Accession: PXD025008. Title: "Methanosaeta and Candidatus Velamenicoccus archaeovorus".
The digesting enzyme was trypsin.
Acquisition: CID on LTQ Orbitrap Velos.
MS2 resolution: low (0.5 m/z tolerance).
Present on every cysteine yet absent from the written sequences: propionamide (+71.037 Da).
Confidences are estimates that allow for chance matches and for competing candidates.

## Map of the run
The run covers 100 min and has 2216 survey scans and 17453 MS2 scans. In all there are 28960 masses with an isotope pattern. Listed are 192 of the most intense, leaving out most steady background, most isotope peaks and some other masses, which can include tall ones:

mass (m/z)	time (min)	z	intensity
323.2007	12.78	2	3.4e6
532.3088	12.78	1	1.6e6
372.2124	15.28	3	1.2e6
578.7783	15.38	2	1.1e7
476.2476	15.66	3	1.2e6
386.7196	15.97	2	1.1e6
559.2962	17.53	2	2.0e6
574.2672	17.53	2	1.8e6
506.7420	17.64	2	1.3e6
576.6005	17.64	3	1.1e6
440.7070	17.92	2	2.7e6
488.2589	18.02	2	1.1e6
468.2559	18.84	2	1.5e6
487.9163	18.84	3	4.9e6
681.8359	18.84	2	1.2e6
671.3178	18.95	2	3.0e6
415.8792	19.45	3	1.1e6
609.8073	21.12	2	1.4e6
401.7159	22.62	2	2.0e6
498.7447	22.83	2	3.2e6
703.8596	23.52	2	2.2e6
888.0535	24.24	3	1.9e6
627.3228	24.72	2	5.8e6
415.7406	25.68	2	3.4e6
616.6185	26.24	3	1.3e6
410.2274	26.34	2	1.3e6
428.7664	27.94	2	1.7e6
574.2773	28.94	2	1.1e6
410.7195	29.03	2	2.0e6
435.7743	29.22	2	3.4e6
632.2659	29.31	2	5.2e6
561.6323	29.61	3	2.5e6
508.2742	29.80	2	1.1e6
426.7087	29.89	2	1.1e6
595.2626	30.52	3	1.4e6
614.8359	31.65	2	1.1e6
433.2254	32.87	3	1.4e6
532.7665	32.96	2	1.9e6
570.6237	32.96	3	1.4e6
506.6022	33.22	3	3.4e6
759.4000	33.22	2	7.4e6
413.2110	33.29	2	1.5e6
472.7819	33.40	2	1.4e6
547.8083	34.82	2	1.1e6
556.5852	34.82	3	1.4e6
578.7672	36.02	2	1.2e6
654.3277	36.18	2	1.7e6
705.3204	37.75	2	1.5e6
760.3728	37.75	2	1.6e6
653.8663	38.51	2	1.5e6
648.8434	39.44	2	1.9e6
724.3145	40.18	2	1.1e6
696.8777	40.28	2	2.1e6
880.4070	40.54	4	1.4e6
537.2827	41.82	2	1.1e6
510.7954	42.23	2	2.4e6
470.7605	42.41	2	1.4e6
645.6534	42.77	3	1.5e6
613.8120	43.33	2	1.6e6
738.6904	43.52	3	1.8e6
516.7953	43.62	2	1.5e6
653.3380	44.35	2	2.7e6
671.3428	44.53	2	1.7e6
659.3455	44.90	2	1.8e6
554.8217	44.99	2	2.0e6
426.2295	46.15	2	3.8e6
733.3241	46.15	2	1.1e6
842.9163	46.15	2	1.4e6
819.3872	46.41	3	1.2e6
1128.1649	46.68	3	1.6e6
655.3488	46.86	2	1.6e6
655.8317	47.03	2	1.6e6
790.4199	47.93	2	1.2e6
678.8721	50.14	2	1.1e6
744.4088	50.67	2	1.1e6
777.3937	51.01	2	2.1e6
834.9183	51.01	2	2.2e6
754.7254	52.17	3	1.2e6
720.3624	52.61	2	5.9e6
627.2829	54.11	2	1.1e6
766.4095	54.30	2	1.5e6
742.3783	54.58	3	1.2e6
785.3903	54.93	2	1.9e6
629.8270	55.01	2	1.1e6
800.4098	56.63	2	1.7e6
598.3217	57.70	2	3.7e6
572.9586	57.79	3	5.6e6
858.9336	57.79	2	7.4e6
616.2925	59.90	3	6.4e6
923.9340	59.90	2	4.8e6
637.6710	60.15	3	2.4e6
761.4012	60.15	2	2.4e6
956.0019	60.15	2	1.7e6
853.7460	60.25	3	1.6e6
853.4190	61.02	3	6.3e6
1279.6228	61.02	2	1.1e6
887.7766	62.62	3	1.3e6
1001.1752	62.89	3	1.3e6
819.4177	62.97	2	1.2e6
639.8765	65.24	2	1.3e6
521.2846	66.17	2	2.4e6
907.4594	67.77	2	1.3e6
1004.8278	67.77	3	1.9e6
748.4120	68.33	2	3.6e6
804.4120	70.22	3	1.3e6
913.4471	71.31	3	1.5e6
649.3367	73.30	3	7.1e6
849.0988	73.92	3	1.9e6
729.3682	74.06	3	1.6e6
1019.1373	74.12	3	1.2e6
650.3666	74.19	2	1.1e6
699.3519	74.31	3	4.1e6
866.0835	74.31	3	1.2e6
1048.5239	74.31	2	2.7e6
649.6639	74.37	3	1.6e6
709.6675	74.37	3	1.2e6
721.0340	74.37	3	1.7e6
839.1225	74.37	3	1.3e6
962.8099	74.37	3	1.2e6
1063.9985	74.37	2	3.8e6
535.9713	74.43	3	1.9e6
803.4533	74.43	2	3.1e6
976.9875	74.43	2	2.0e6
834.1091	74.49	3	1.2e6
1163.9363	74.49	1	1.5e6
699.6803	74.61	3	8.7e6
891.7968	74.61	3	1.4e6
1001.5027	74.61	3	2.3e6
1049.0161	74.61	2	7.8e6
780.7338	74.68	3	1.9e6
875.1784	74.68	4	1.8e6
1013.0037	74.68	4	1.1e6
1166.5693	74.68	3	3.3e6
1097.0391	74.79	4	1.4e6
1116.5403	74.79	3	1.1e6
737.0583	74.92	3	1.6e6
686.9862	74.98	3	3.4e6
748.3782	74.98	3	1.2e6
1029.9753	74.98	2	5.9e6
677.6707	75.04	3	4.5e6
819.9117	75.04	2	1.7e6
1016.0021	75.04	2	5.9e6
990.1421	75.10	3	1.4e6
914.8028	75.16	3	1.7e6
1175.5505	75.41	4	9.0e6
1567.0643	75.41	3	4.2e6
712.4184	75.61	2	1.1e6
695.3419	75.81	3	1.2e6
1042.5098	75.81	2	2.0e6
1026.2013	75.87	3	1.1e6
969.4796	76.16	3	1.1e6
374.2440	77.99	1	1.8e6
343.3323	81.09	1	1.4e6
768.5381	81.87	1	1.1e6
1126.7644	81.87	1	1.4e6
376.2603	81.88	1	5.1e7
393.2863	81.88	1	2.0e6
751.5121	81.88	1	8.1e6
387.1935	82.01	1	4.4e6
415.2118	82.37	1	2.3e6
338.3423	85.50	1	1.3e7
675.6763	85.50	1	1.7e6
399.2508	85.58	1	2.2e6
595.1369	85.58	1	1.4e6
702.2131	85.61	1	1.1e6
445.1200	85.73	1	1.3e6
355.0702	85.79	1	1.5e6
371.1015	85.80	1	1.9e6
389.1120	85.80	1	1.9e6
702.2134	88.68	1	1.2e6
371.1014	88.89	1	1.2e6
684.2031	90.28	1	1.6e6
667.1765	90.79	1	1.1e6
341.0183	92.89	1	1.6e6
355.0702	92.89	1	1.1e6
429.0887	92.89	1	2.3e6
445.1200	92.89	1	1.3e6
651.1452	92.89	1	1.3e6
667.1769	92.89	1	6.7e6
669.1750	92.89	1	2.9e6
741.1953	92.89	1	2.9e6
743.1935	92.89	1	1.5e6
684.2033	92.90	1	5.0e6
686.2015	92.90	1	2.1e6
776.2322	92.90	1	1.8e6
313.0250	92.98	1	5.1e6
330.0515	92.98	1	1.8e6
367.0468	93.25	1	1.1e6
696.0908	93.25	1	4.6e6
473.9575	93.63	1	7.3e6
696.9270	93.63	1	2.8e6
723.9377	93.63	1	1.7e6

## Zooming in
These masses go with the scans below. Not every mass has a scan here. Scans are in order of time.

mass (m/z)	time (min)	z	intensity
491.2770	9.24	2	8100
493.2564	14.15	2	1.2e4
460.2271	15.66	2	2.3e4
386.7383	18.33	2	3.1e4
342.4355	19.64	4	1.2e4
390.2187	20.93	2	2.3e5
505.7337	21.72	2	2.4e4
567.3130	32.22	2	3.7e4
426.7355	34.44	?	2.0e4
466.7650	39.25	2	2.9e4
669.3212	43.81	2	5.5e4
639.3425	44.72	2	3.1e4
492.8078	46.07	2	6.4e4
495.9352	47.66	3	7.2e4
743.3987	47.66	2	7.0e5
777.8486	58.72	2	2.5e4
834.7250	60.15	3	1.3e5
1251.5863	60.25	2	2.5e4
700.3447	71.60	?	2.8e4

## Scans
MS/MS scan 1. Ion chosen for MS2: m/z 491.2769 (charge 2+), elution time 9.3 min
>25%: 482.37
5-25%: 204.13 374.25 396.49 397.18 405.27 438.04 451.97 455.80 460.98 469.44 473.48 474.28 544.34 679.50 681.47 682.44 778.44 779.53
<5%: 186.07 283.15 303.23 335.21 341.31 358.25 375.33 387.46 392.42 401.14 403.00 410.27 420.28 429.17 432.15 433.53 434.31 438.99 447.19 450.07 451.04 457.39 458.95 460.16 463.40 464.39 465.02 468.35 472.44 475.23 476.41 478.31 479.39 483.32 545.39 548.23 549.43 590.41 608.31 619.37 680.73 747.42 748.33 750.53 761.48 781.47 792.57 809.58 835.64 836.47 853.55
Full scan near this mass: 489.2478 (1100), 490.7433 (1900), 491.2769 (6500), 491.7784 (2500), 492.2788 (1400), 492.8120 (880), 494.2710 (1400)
Putative peptide: ATQHGIAVGK [99%]
Peak assignments: y2 204.13 | y3 303.23 | y4 374.25 | y6 544.34 | y7 681.47 | y7 2+ 341.31 | y8 809.58 | y8 2+ 405.27 | y9 2+ 455.80 | b6 608.31 | b7 679.50 | b8 778.44 | b4-H2O 420.28 | a4 410.27 | parent-H2O 2+ 482.37 | y4 13C 375.33 | y6 13C 545.39 | y7 13C 682.44 | b8 13C 779.53

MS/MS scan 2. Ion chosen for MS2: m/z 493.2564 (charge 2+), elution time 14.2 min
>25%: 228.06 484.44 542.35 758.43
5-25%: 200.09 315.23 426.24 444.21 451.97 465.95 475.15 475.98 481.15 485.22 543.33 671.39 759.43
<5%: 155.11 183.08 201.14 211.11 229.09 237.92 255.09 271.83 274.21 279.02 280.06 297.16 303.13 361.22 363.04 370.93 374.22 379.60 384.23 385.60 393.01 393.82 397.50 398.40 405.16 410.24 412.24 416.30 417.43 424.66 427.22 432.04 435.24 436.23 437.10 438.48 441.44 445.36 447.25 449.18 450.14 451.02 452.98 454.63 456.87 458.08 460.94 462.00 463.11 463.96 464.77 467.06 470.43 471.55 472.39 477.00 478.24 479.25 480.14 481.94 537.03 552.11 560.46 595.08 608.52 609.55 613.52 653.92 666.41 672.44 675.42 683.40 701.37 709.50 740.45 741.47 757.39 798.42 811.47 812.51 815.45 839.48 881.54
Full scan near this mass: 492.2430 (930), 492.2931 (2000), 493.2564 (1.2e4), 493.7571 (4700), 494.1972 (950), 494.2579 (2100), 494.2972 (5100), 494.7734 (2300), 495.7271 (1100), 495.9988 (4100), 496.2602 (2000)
Putative peptide: NLSEPAAQR [99%]
Peak assignments: y2 303.13 | y5 542.35 | y6 671.39 | y7 758.43 | y8 2+ 436.23 | b2 228.06 | b3 315.23 | b4 444.21 | y7-H2O 740.45 | b3-H2O 297.16 | b4-H2O 426.24 | a2 200.09 | parent-H2O 2+ 484.44 | y5 13C 543.33 | y6 13C 672.44 | y7-H2O 13C 741.47 | y7 13C 759.43

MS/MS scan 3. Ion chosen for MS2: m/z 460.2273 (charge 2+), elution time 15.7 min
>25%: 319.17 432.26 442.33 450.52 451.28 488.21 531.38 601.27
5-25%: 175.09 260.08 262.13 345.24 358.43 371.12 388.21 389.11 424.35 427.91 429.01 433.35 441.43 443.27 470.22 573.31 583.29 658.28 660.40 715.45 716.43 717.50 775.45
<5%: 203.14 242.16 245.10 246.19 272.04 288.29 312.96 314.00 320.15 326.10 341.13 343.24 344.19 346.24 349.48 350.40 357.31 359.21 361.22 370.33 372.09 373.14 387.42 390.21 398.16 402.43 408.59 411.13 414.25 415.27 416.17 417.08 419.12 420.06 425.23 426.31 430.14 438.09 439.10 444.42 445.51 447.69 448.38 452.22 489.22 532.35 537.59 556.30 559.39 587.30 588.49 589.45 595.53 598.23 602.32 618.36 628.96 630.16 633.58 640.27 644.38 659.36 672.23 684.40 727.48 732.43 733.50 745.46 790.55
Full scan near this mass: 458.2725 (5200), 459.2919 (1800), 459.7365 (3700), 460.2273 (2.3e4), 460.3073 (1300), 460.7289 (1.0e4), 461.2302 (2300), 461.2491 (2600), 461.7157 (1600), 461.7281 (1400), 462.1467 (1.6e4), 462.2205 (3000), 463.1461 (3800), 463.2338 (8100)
Putative peptide: SGDEVIGSR [99%]
Peak assignments: y1 175.09 | y2 262.13 | y3 319.17 | y4 432.26 | y5 531.38 | y6 660.40 | y7 775.45 | b3 260.08 | b4 389.11 | b5 488.21 | b6 601.27 | b7 658.28 | y2-NH3 245.10 | y4-H2O 414.25 | y4-NH3 415.27 | b4-H2O 371.12 | b5-H2O 470.22 | b6-H2O 583.29 | b7-H2O 640.27 | b4-H2O 13C 372.09 | b4 13C 390.21 | y4 13C 433.35 | b5 13C 489.22 | y5 13C 532.35 | b6 13C 602.32 | b7 13C 659.36

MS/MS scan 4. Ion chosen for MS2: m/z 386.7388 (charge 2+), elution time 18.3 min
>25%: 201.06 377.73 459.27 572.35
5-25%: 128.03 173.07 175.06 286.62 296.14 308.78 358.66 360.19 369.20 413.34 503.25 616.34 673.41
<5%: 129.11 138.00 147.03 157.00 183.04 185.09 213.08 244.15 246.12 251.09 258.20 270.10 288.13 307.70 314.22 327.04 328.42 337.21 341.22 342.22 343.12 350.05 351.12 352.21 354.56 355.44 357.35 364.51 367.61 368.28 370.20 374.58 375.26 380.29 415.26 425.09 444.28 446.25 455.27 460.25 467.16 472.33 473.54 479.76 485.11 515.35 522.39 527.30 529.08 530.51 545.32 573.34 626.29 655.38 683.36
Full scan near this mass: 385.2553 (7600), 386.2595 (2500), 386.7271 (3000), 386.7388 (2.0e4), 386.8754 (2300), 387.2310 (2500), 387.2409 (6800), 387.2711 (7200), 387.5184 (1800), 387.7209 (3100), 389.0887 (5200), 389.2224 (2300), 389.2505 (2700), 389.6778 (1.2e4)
Putative peptide: VTLVNAR [99%]
Peak assignments: y1 175.06 | y2 246.12 | y3 360.19 | y4 459.27 | y5 572.35 | y5 2+ 286.62 | y6 673.41 | y6 2+ 337.21 | b2 201.06 | b3 314.22 | b4 413.34 | b3-H2O 296.14 | a2 173.07 | parent-H2O 2+ 377.73 | y4 13C 460.25 | y5 13C 573.34

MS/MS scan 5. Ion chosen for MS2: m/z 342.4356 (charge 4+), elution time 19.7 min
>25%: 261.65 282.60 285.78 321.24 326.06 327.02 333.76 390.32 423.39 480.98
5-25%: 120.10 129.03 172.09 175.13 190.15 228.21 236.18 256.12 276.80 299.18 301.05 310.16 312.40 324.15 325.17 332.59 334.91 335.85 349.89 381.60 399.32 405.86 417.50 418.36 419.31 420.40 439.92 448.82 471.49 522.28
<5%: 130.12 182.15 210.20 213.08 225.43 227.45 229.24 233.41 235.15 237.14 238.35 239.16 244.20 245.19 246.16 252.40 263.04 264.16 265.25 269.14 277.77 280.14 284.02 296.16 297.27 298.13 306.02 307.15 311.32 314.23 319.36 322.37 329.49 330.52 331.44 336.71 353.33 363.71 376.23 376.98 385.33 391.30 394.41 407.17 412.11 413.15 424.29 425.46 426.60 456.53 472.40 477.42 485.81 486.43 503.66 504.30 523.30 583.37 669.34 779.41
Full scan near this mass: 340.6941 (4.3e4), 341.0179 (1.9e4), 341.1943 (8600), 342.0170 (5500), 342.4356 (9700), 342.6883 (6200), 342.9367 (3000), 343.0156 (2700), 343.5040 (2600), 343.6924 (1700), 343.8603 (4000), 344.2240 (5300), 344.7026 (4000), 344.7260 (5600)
Putative peptide: THAPDFQVKPAR [99%]
Peak assignments: y1 175.13 | y4 471.49 | y4 2+ 236.18 | y5 2+ 285.78 | y6 2+ 349.89 | y7 2+ 423.39 | y7 3+ 282.60 | y8 2+ 480.98 | y8 3+ 321.24 | b2 239.16 | b3 310.16 | b4 407.17 | b5 522.28 | b5 2+ 261.65 | b6 669.34 | b7 2+ 399.32 | y3-H2O 325.17 | b7-H2O 2+ 390.32 | b8-H2O 2+ 439.92 | b5 13C 523.30

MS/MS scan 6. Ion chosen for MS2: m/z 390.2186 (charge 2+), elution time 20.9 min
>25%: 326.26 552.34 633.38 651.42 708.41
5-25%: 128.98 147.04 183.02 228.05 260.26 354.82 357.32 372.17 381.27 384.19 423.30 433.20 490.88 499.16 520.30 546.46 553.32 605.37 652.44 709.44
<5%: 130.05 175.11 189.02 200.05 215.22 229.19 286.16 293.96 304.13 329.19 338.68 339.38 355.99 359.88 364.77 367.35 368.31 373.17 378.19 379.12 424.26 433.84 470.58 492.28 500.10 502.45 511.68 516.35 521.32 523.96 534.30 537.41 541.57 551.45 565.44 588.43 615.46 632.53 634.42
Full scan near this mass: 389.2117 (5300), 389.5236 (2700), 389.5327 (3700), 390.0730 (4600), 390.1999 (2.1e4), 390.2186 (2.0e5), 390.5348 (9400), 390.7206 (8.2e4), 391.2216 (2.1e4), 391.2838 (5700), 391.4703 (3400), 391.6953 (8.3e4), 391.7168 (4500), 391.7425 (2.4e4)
Putative peptide: AGVEYIK [99%]
Peak assignments: y1 147.04 | y2 260.26 | y3 423.30 | y4 552.34 | y5 651.42 | y5 2+ 326.26 | y6 708.41 | y6 2+ 354.82 | b2 128.98 | b3 228.05 | b4 357.32 | b5 520.30 | b6 633.38 | y4-H2O 534.30 | b6-H2O 615.46 | a4 329.19 | a6 605.37 | parent-H2O 2+ 381.27 | y3 13C 424.26 | b5 13C 521.32 | y4 13C 553.32 | y5 13C 652.44 | y6 13C 709.44

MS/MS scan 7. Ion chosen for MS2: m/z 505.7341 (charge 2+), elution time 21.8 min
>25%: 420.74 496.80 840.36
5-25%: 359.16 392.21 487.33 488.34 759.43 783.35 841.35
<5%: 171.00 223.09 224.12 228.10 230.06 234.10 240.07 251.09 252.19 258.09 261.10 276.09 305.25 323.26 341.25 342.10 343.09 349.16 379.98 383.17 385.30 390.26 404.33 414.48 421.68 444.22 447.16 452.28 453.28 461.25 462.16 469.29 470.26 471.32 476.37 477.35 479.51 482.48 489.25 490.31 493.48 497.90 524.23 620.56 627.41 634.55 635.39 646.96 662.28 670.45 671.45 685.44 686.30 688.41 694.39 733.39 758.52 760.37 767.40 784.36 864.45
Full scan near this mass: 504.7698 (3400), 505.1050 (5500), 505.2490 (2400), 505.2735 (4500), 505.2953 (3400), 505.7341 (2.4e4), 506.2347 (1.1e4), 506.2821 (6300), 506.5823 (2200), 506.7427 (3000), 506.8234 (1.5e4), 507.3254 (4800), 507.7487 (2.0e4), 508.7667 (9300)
Putative peptide: GIGPCYSDK [98%]
Peak assignments: y6 783.35 | y6 2+ 392.21 | y7 840.36 | y7 2+ 420.74 | b2 171.00 | parent-H2O 2+ 496.80 | y6 13C 784.36 | y7 13C 841.35

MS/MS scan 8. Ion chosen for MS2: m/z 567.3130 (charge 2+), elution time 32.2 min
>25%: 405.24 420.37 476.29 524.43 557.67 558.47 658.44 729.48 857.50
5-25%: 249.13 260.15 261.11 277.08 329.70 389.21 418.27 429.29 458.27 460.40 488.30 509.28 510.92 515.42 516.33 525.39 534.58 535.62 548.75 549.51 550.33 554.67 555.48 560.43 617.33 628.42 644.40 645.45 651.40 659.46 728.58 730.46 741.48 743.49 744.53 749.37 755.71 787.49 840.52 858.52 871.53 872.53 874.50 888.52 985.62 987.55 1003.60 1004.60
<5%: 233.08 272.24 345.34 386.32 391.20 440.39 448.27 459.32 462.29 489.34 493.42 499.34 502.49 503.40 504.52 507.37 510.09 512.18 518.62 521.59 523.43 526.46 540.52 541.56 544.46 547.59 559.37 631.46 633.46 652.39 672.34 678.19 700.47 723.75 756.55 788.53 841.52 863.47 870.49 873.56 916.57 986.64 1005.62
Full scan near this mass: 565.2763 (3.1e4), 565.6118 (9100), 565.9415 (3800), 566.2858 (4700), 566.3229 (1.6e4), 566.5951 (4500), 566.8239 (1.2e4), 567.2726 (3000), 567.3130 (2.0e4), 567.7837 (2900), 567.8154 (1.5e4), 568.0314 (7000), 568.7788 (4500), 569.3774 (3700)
Putative peptide: LYQAPVSDLK [99%]
Peak assignments: y4 462.29 | y6 658.44 | y7 729.48 | y8 857.50 | y8 2+ 429.29 | y9 2+ 510.92 | b2 277.08 | b3 405.24 | b4 476.29 | b6 672.34 | b8 874.50 | b9 987.55 | y8-NH3 840.52 | y8-H2O 2+ 420.37 | b4-H2O 458.27 | b7-H2O 741.48 | a2 249.13 | a4 448.27 | a6 644.40 | y6 13C 659.46 | y7 13C 730.46 | y8-NH3 13C 841.52 | y8 13C 858.52

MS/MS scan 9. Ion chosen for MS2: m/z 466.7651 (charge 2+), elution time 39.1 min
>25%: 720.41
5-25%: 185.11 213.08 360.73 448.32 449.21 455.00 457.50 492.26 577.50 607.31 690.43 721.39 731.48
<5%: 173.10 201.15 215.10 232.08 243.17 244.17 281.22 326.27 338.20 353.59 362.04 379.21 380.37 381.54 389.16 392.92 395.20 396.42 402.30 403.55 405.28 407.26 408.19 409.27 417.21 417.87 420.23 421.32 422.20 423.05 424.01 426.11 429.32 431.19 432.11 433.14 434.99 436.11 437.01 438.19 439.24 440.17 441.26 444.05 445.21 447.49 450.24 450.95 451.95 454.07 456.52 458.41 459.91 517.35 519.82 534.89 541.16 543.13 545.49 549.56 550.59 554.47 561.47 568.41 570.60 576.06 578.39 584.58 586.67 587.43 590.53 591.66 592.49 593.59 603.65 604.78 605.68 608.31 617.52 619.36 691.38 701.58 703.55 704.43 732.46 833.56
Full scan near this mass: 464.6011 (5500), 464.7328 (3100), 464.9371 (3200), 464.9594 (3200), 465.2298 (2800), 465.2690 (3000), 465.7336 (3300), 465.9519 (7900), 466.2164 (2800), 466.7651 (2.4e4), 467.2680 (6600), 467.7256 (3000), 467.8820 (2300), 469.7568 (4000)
Putative peptide: VILDLM[Oxidation]GR [99%]
Peak assignments: y3 379.21 | y4 492.26 | y5 607.31 | y6 720.41 | y6 2+ 360.73 | y7 2+ 417.21 | b2 213.08 | b3 326.27 | b4 441.26 | b5 554.47 | y2-NH3 215.10 | a2 185.11 | parent-H2O 2+ 457.50 | y3 13C 380.37 | y5 13C 608.31 | y6 13C 721.39

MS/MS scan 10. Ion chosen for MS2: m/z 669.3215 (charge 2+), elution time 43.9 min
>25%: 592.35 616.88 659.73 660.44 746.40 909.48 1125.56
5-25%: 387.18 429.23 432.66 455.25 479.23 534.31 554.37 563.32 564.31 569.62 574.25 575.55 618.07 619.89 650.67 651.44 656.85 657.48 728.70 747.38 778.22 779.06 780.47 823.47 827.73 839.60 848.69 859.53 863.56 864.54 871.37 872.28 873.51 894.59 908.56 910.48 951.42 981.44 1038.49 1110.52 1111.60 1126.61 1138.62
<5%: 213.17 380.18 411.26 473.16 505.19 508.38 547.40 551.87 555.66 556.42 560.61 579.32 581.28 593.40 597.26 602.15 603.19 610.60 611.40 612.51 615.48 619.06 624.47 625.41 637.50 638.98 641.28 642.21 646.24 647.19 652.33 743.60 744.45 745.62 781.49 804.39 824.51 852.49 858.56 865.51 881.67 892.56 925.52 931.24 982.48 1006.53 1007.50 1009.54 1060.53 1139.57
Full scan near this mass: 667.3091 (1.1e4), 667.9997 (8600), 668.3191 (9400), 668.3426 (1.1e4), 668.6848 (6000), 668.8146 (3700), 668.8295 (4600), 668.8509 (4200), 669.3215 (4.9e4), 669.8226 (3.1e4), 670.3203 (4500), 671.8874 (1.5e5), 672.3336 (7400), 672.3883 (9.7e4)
Putative peptide: VLSEYPDFPDR [99%]
Peak assignments: y3 387.18 | y4 534.31 | y6 746.40 | y7 909.48 | y8 1038.49 | y9 1125.56 | y9 2+ 563.32 | b2 213.17 | b4 429.23 | b5 592.35 | b7 804.39 | b8 951.42 | y9-H2O 2+ 554.37 | b4-H2O 411.26 | b5-H2O 574.25 | parent-H2O 2+ 660.44 | b5 13C 593.40 | y6 13C 747.38 | y7 13C 910.48 | y9 13C 1126.61

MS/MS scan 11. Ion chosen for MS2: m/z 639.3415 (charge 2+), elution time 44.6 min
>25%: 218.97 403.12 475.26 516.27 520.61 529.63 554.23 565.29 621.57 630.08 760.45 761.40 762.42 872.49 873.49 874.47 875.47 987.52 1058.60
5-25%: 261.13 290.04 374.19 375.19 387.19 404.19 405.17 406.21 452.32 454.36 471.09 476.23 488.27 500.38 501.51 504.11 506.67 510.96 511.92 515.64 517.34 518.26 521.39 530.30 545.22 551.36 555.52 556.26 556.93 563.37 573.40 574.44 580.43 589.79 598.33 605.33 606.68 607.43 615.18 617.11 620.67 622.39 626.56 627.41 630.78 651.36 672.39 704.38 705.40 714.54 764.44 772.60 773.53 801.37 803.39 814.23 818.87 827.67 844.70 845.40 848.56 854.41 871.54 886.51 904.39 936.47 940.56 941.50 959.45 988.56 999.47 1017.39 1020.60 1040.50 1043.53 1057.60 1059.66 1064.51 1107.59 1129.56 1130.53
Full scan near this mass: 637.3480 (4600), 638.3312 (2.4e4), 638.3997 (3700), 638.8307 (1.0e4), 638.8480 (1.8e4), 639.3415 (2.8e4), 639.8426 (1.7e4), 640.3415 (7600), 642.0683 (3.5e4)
Putative peptide: GLSM[Oxidation]LDAVTIGGK [99%]
Peak assignments: y3 261.13 | y4 374.19 | y5 475.26 | y6 574.44 | y8 760.45 | y9 873.49 | y10 1020.60 | y10 2+ 510.96 | y11 1107.59 | y11 2+ 554.23 | b4 405.17 | b5 518.26 | b7 704.38 | b8 803.39 | b9 904.39 | b10 1017.39 | b4-H2O 387.19 | b5-H2O 500.38 | b6-H2O 615.18 | b9-H2O 886.51 | b10-H2O 999.47 | parent-H2O 2+ 630.08 | y5 13C 476.23 | b7 13C 705.40

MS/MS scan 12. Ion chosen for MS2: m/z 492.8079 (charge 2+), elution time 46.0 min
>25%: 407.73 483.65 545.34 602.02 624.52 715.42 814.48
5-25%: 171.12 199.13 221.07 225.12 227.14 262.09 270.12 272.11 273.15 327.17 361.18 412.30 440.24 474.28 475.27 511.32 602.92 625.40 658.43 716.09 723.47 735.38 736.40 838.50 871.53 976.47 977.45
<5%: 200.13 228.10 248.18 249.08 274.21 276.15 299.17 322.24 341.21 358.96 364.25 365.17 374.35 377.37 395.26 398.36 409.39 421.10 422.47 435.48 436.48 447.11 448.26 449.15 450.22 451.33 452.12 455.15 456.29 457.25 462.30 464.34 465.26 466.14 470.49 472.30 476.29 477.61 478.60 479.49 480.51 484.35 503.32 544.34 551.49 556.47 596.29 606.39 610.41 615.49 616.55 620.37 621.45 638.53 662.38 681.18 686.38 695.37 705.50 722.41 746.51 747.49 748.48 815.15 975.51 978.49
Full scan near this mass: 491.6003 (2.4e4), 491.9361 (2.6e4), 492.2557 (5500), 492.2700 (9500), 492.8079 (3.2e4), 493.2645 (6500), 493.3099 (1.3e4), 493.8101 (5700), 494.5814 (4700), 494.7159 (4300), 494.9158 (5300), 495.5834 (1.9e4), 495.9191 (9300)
Putative peptide: LGVGLAIVDK [99%]
Peak assignments: y2 262.09 | y3 361.18 | y4 474.28 | y5 545.34 | y6 658.43 | y7 715.42 | y8 814.48 | y8 2+ 407.73 | y9 871.53 | b2 171.12 | b3 270.12 | b4 327.17 | b5 440.24 | b6 511.32 | b7 624.52 | b8 723.47 | b9 838.50 | y4-H2O 456.29 | b7-H2O 606.39 | a4 299.17 | a5 412.30 | parent-H2O 2+ 483.65 | b7 13C 625.40

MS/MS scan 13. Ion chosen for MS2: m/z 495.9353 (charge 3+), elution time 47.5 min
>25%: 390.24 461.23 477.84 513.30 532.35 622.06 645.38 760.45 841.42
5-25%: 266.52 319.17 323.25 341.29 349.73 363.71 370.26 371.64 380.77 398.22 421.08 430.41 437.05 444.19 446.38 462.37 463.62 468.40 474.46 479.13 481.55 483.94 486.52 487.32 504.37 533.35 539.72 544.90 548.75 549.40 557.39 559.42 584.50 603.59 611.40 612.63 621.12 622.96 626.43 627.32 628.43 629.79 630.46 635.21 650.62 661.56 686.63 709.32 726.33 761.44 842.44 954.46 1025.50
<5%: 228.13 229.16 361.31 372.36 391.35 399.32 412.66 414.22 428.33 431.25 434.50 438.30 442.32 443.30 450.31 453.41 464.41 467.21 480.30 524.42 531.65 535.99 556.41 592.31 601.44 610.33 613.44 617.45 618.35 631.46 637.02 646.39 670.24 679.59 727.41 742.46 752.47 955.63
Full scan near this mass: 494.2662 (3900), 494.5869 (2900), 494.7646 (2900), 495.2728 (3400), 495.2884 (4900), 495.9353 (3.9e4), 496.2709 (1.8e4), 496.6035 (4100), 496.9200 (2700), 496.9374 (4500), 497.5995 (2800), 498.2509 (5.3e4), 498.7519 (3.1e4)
Putative peptide: AGVGLDNVDLAAATAK [99%]
Peak assignments: y3 319.17 | y4 390.24 | y5 461.23 | y6 532.35 | y7 645.38 | y7 2+ 323.25 | y8 760.45 | y8 2+ 380.77 | y10 2+ 487.32 | y11 2+ 544.90 | y12 2+ 601.44 | y13 2+ 629.79 | b3 228.13 | b5 398.22 | b7 627.32 | b8 726.33 | b8 2+ 363.71 | b9 841.42 | b10 954.46 | b10 2+ 477.84 | b11 1025.50 | b12 2+ 548.75 | b13 2+ 584.50 | b7-NH3 610.33 | b11-H2O 2+ 504.37 | b15-H2O 2+ 661.56 | b6 or b11 2+ 513.30 | y4 13C 391.35 | b5 13C 399.32 | y5 13C 462.37 | y6 13C 533.35 | b7 13C 628.43 | y7 13C 646.39 | b8 13C 727.41 | y8 13C 761.44 | b9 13C 842.44 | b10 13C 955.63

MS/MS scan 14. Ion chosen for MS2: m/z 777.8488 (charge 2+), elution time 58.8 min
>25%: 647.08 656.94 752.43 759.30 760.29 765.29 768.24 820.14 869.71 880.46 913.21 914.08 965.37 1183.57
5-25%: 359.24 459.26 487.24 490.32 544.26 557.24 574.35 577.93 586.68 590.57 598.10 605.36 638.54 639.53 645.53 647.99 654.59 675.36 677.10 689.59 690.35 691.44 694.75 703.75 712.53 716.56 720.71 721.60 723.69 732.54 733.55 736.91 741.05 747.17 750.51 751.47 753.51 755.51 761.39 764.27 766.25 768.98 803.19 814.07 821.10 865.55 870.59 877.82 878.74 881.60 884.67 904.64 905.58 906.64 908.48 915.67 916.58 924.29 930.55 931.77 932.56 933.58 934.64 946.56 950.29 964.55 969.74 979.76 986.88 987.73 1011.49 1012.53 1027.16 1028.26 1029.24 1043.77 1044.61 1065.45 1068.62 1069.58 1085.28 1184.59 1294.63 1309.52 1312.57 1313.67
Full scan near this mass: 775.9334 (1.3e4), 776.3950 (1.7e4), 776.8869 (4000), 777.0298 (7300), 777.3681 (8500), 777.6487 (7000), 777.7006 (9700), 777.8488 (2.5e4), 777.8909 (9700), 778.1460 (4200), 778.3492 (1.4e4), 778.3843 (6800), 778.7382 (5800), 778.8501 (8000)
Putative peptide: LEEN[Deamidated]GMQFDMLAR [99%]
Peak assignments: y3 359.24 | y4 490.32 | y5 605.36 | y6 752.43 | y7 880.46 | y8 1011.49 | y9 1068.62 | y10 1183.57 | y11 1312.57 | y11 2+ 656.94 | y12 2+ 721.60 | b4 487.24 | b5 544.26 | b6 675.36 | b8 950.29 | b9 1065.45 | b11 1309.52 | y11-H2O 1294.63 | a4 459.26 | parent-H2O 2+ 768.98 | y6 13C 753.51 | y7 13C 881.60 | y8 13C 1012.53 | y9 13C 1069.58 | y10 13C 1184.59 | y11 13C 1313.67

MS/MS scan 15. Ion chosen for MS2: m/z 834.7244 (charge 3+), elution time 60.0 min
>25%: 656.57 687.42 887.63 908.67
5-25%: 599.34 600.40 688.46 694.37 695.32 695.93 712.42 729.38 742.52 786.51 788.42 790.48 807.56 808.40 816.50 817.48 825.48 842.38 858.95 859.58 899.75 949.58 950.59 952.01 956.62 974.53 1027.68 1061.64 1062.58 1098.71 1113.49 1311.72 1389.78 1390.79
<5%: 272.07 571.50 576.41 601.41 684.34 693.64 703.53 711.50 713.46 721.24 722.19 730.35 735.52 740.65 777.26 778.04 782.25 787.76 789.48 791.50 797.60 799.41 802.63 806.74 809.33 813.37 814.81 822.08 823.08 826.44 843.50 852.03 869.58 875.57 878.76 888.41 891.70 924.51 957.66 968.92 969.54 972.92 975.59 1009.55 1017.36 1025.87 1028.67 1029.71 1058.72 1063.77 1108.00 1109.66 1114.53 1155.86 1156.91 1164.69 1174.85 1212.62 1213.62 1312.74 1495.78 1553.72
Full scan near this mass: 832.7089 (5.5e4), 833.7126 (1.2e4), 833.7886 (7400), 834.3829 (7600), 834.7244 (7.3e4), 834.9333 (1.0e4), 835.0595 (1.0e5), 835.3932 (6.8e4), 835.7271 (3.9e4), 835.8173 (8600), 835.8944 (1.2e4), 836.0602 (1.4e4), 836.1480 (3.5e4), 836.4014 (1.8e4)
Putative peptide: SSNYNYLPCPDDIYVSPSQIR [99%]
Peak assignments: y5 600.40 | y6 687.42 | y7 786.51 | y8 949.58 | y9 1062.58 | y12 1389.78 | y12 2+ 695.32 | y15 2+ 887.63 | b6 729.38 | b7 842.38 | b9 1113.49 | b13 1553.72 | b14 2+ 858.95 | b15 2+ 908.67 | b16 2+ 952.01 | y5 13C 601.41 | y6 13C 688.46 | b6 13C 730.35 | b7 13C 843.50 | y8 13C 950.59 | y9 13C 1063.77 | b9 13C 1114.53 | y12 13C 1390.79

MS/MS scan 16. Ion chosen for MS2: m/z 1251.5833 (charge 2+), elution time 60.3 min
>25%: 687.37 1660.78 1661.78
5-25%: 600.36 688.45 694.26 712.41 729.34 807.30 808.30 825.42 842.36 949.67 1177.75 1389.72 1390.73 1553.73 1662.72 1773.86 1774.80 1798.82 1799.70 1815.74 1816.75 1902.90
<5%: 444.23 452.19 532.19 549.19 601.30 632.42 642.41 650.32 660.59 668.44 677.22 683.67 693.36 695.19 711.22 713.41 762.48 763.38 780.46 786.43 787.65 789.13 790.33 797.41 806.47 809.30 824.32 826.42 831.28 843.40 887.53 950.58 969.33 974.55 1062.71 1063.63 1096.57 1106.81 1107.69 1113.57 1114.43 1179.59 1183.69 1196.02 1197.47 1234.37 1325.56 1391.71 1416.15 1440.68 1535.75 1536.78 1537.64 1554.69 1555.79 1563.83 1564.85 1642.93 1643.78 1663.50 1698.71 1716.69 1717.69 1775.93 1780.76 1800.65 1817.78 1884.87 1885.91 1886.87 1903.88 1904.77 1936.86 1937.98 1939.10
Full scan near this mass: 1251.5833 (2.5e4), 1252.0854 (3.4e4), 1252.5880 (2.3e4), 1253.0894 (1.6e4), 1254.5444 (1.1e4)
Same neutral mass as scan 15, at another charge and at about the same time. The peaks in common include scan 15's b13, y5, y6, y7, y8, y9, y12 and y15 2+.
Putative peptide: SSNYNYLPCPDDIYVSPSQIR [99%]
Peak assignments: y5 600.36 | y6 687.37 | y7 786.43 | y8 949.67 | y9 1062.71 | y10 1177.75 | y12 1389.72 | y13 1563.83 | y14 1660.78 | y15 1773.86 | y15 2+ 887.53 | y16 1936.86 | y18 2+ 1107.69 | b6 729.34 | b7 842.36 | b9 1113.57 | b11 1325.56 | b13 1553.73 | b14 1716.69 | b15 1815.74 | b16 1902.90 | y14-H2O 1642.93 | b6-H2O 711.22 | b6-NH3 712.41 | b7-H2O 824.32 | b7-NH3 825.42 | b9-NH3 1096.57 | b13-H2O 1535.75 | b13-NH3 1536.78 | b15-NH3 1798.82 | b16-NH3 1885.91 | y5 13C 601.30 | y6 13C 688.45 | b6-NH3 13C 713.41 | b7-NH3 13C 826.42 | b7 13C 843.40 | y8 13C 950.58 | y9 13C 1063.63 | b9 13C 1114.43 | y12 13C 1390.73 | b13-NH3 13C 1537.64 | b13 13C 1554.69 | y13 13C 1564.85 | y14 13C 1661.78 | b14 13C 1717.69 | y15 13C 1774.80 | b15-NH3 13C 1799.70 | b15 13C 1816.75 | b16-NH3 13C 1886.87 | b16 13C 1903.88 | y16 13C 1937.98

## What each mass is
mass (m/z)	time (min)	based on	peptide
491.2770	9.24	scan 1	ATQHGIAVGK
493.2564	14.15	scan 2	NLSEPAAQR
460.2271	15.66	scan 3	SGDEVIGSR
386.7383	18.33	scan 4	VTLVNAR
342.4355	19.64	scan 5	THAPDFQVKPAR
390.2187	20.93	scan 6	AGVEYIK
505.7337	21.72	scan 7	GIGPCYSDK
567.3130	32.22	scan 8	LYQAPVSDLK
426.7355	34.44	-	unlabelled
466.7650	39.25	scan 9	VILDLM[Oxidation]GR
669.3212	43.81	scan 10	VLSEYPDFPDR
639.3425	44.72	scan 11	GLSM[Oxidation]LDAVTIGGK
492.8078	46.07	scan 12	LGVGLAIVDK
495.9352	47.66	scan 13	AGVGLDNVDLAAATAK
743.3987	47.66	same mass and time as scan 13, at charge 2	AGVGLDNVDLAAATAK
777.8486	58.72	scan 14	LEEN[Deamidated]GMQFDMLAR
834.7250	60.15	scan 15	SSNYNYLPCPDDIYVSPSQIR
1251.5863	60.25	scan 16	SSNYNYLPCPDDIYVSPSQIR
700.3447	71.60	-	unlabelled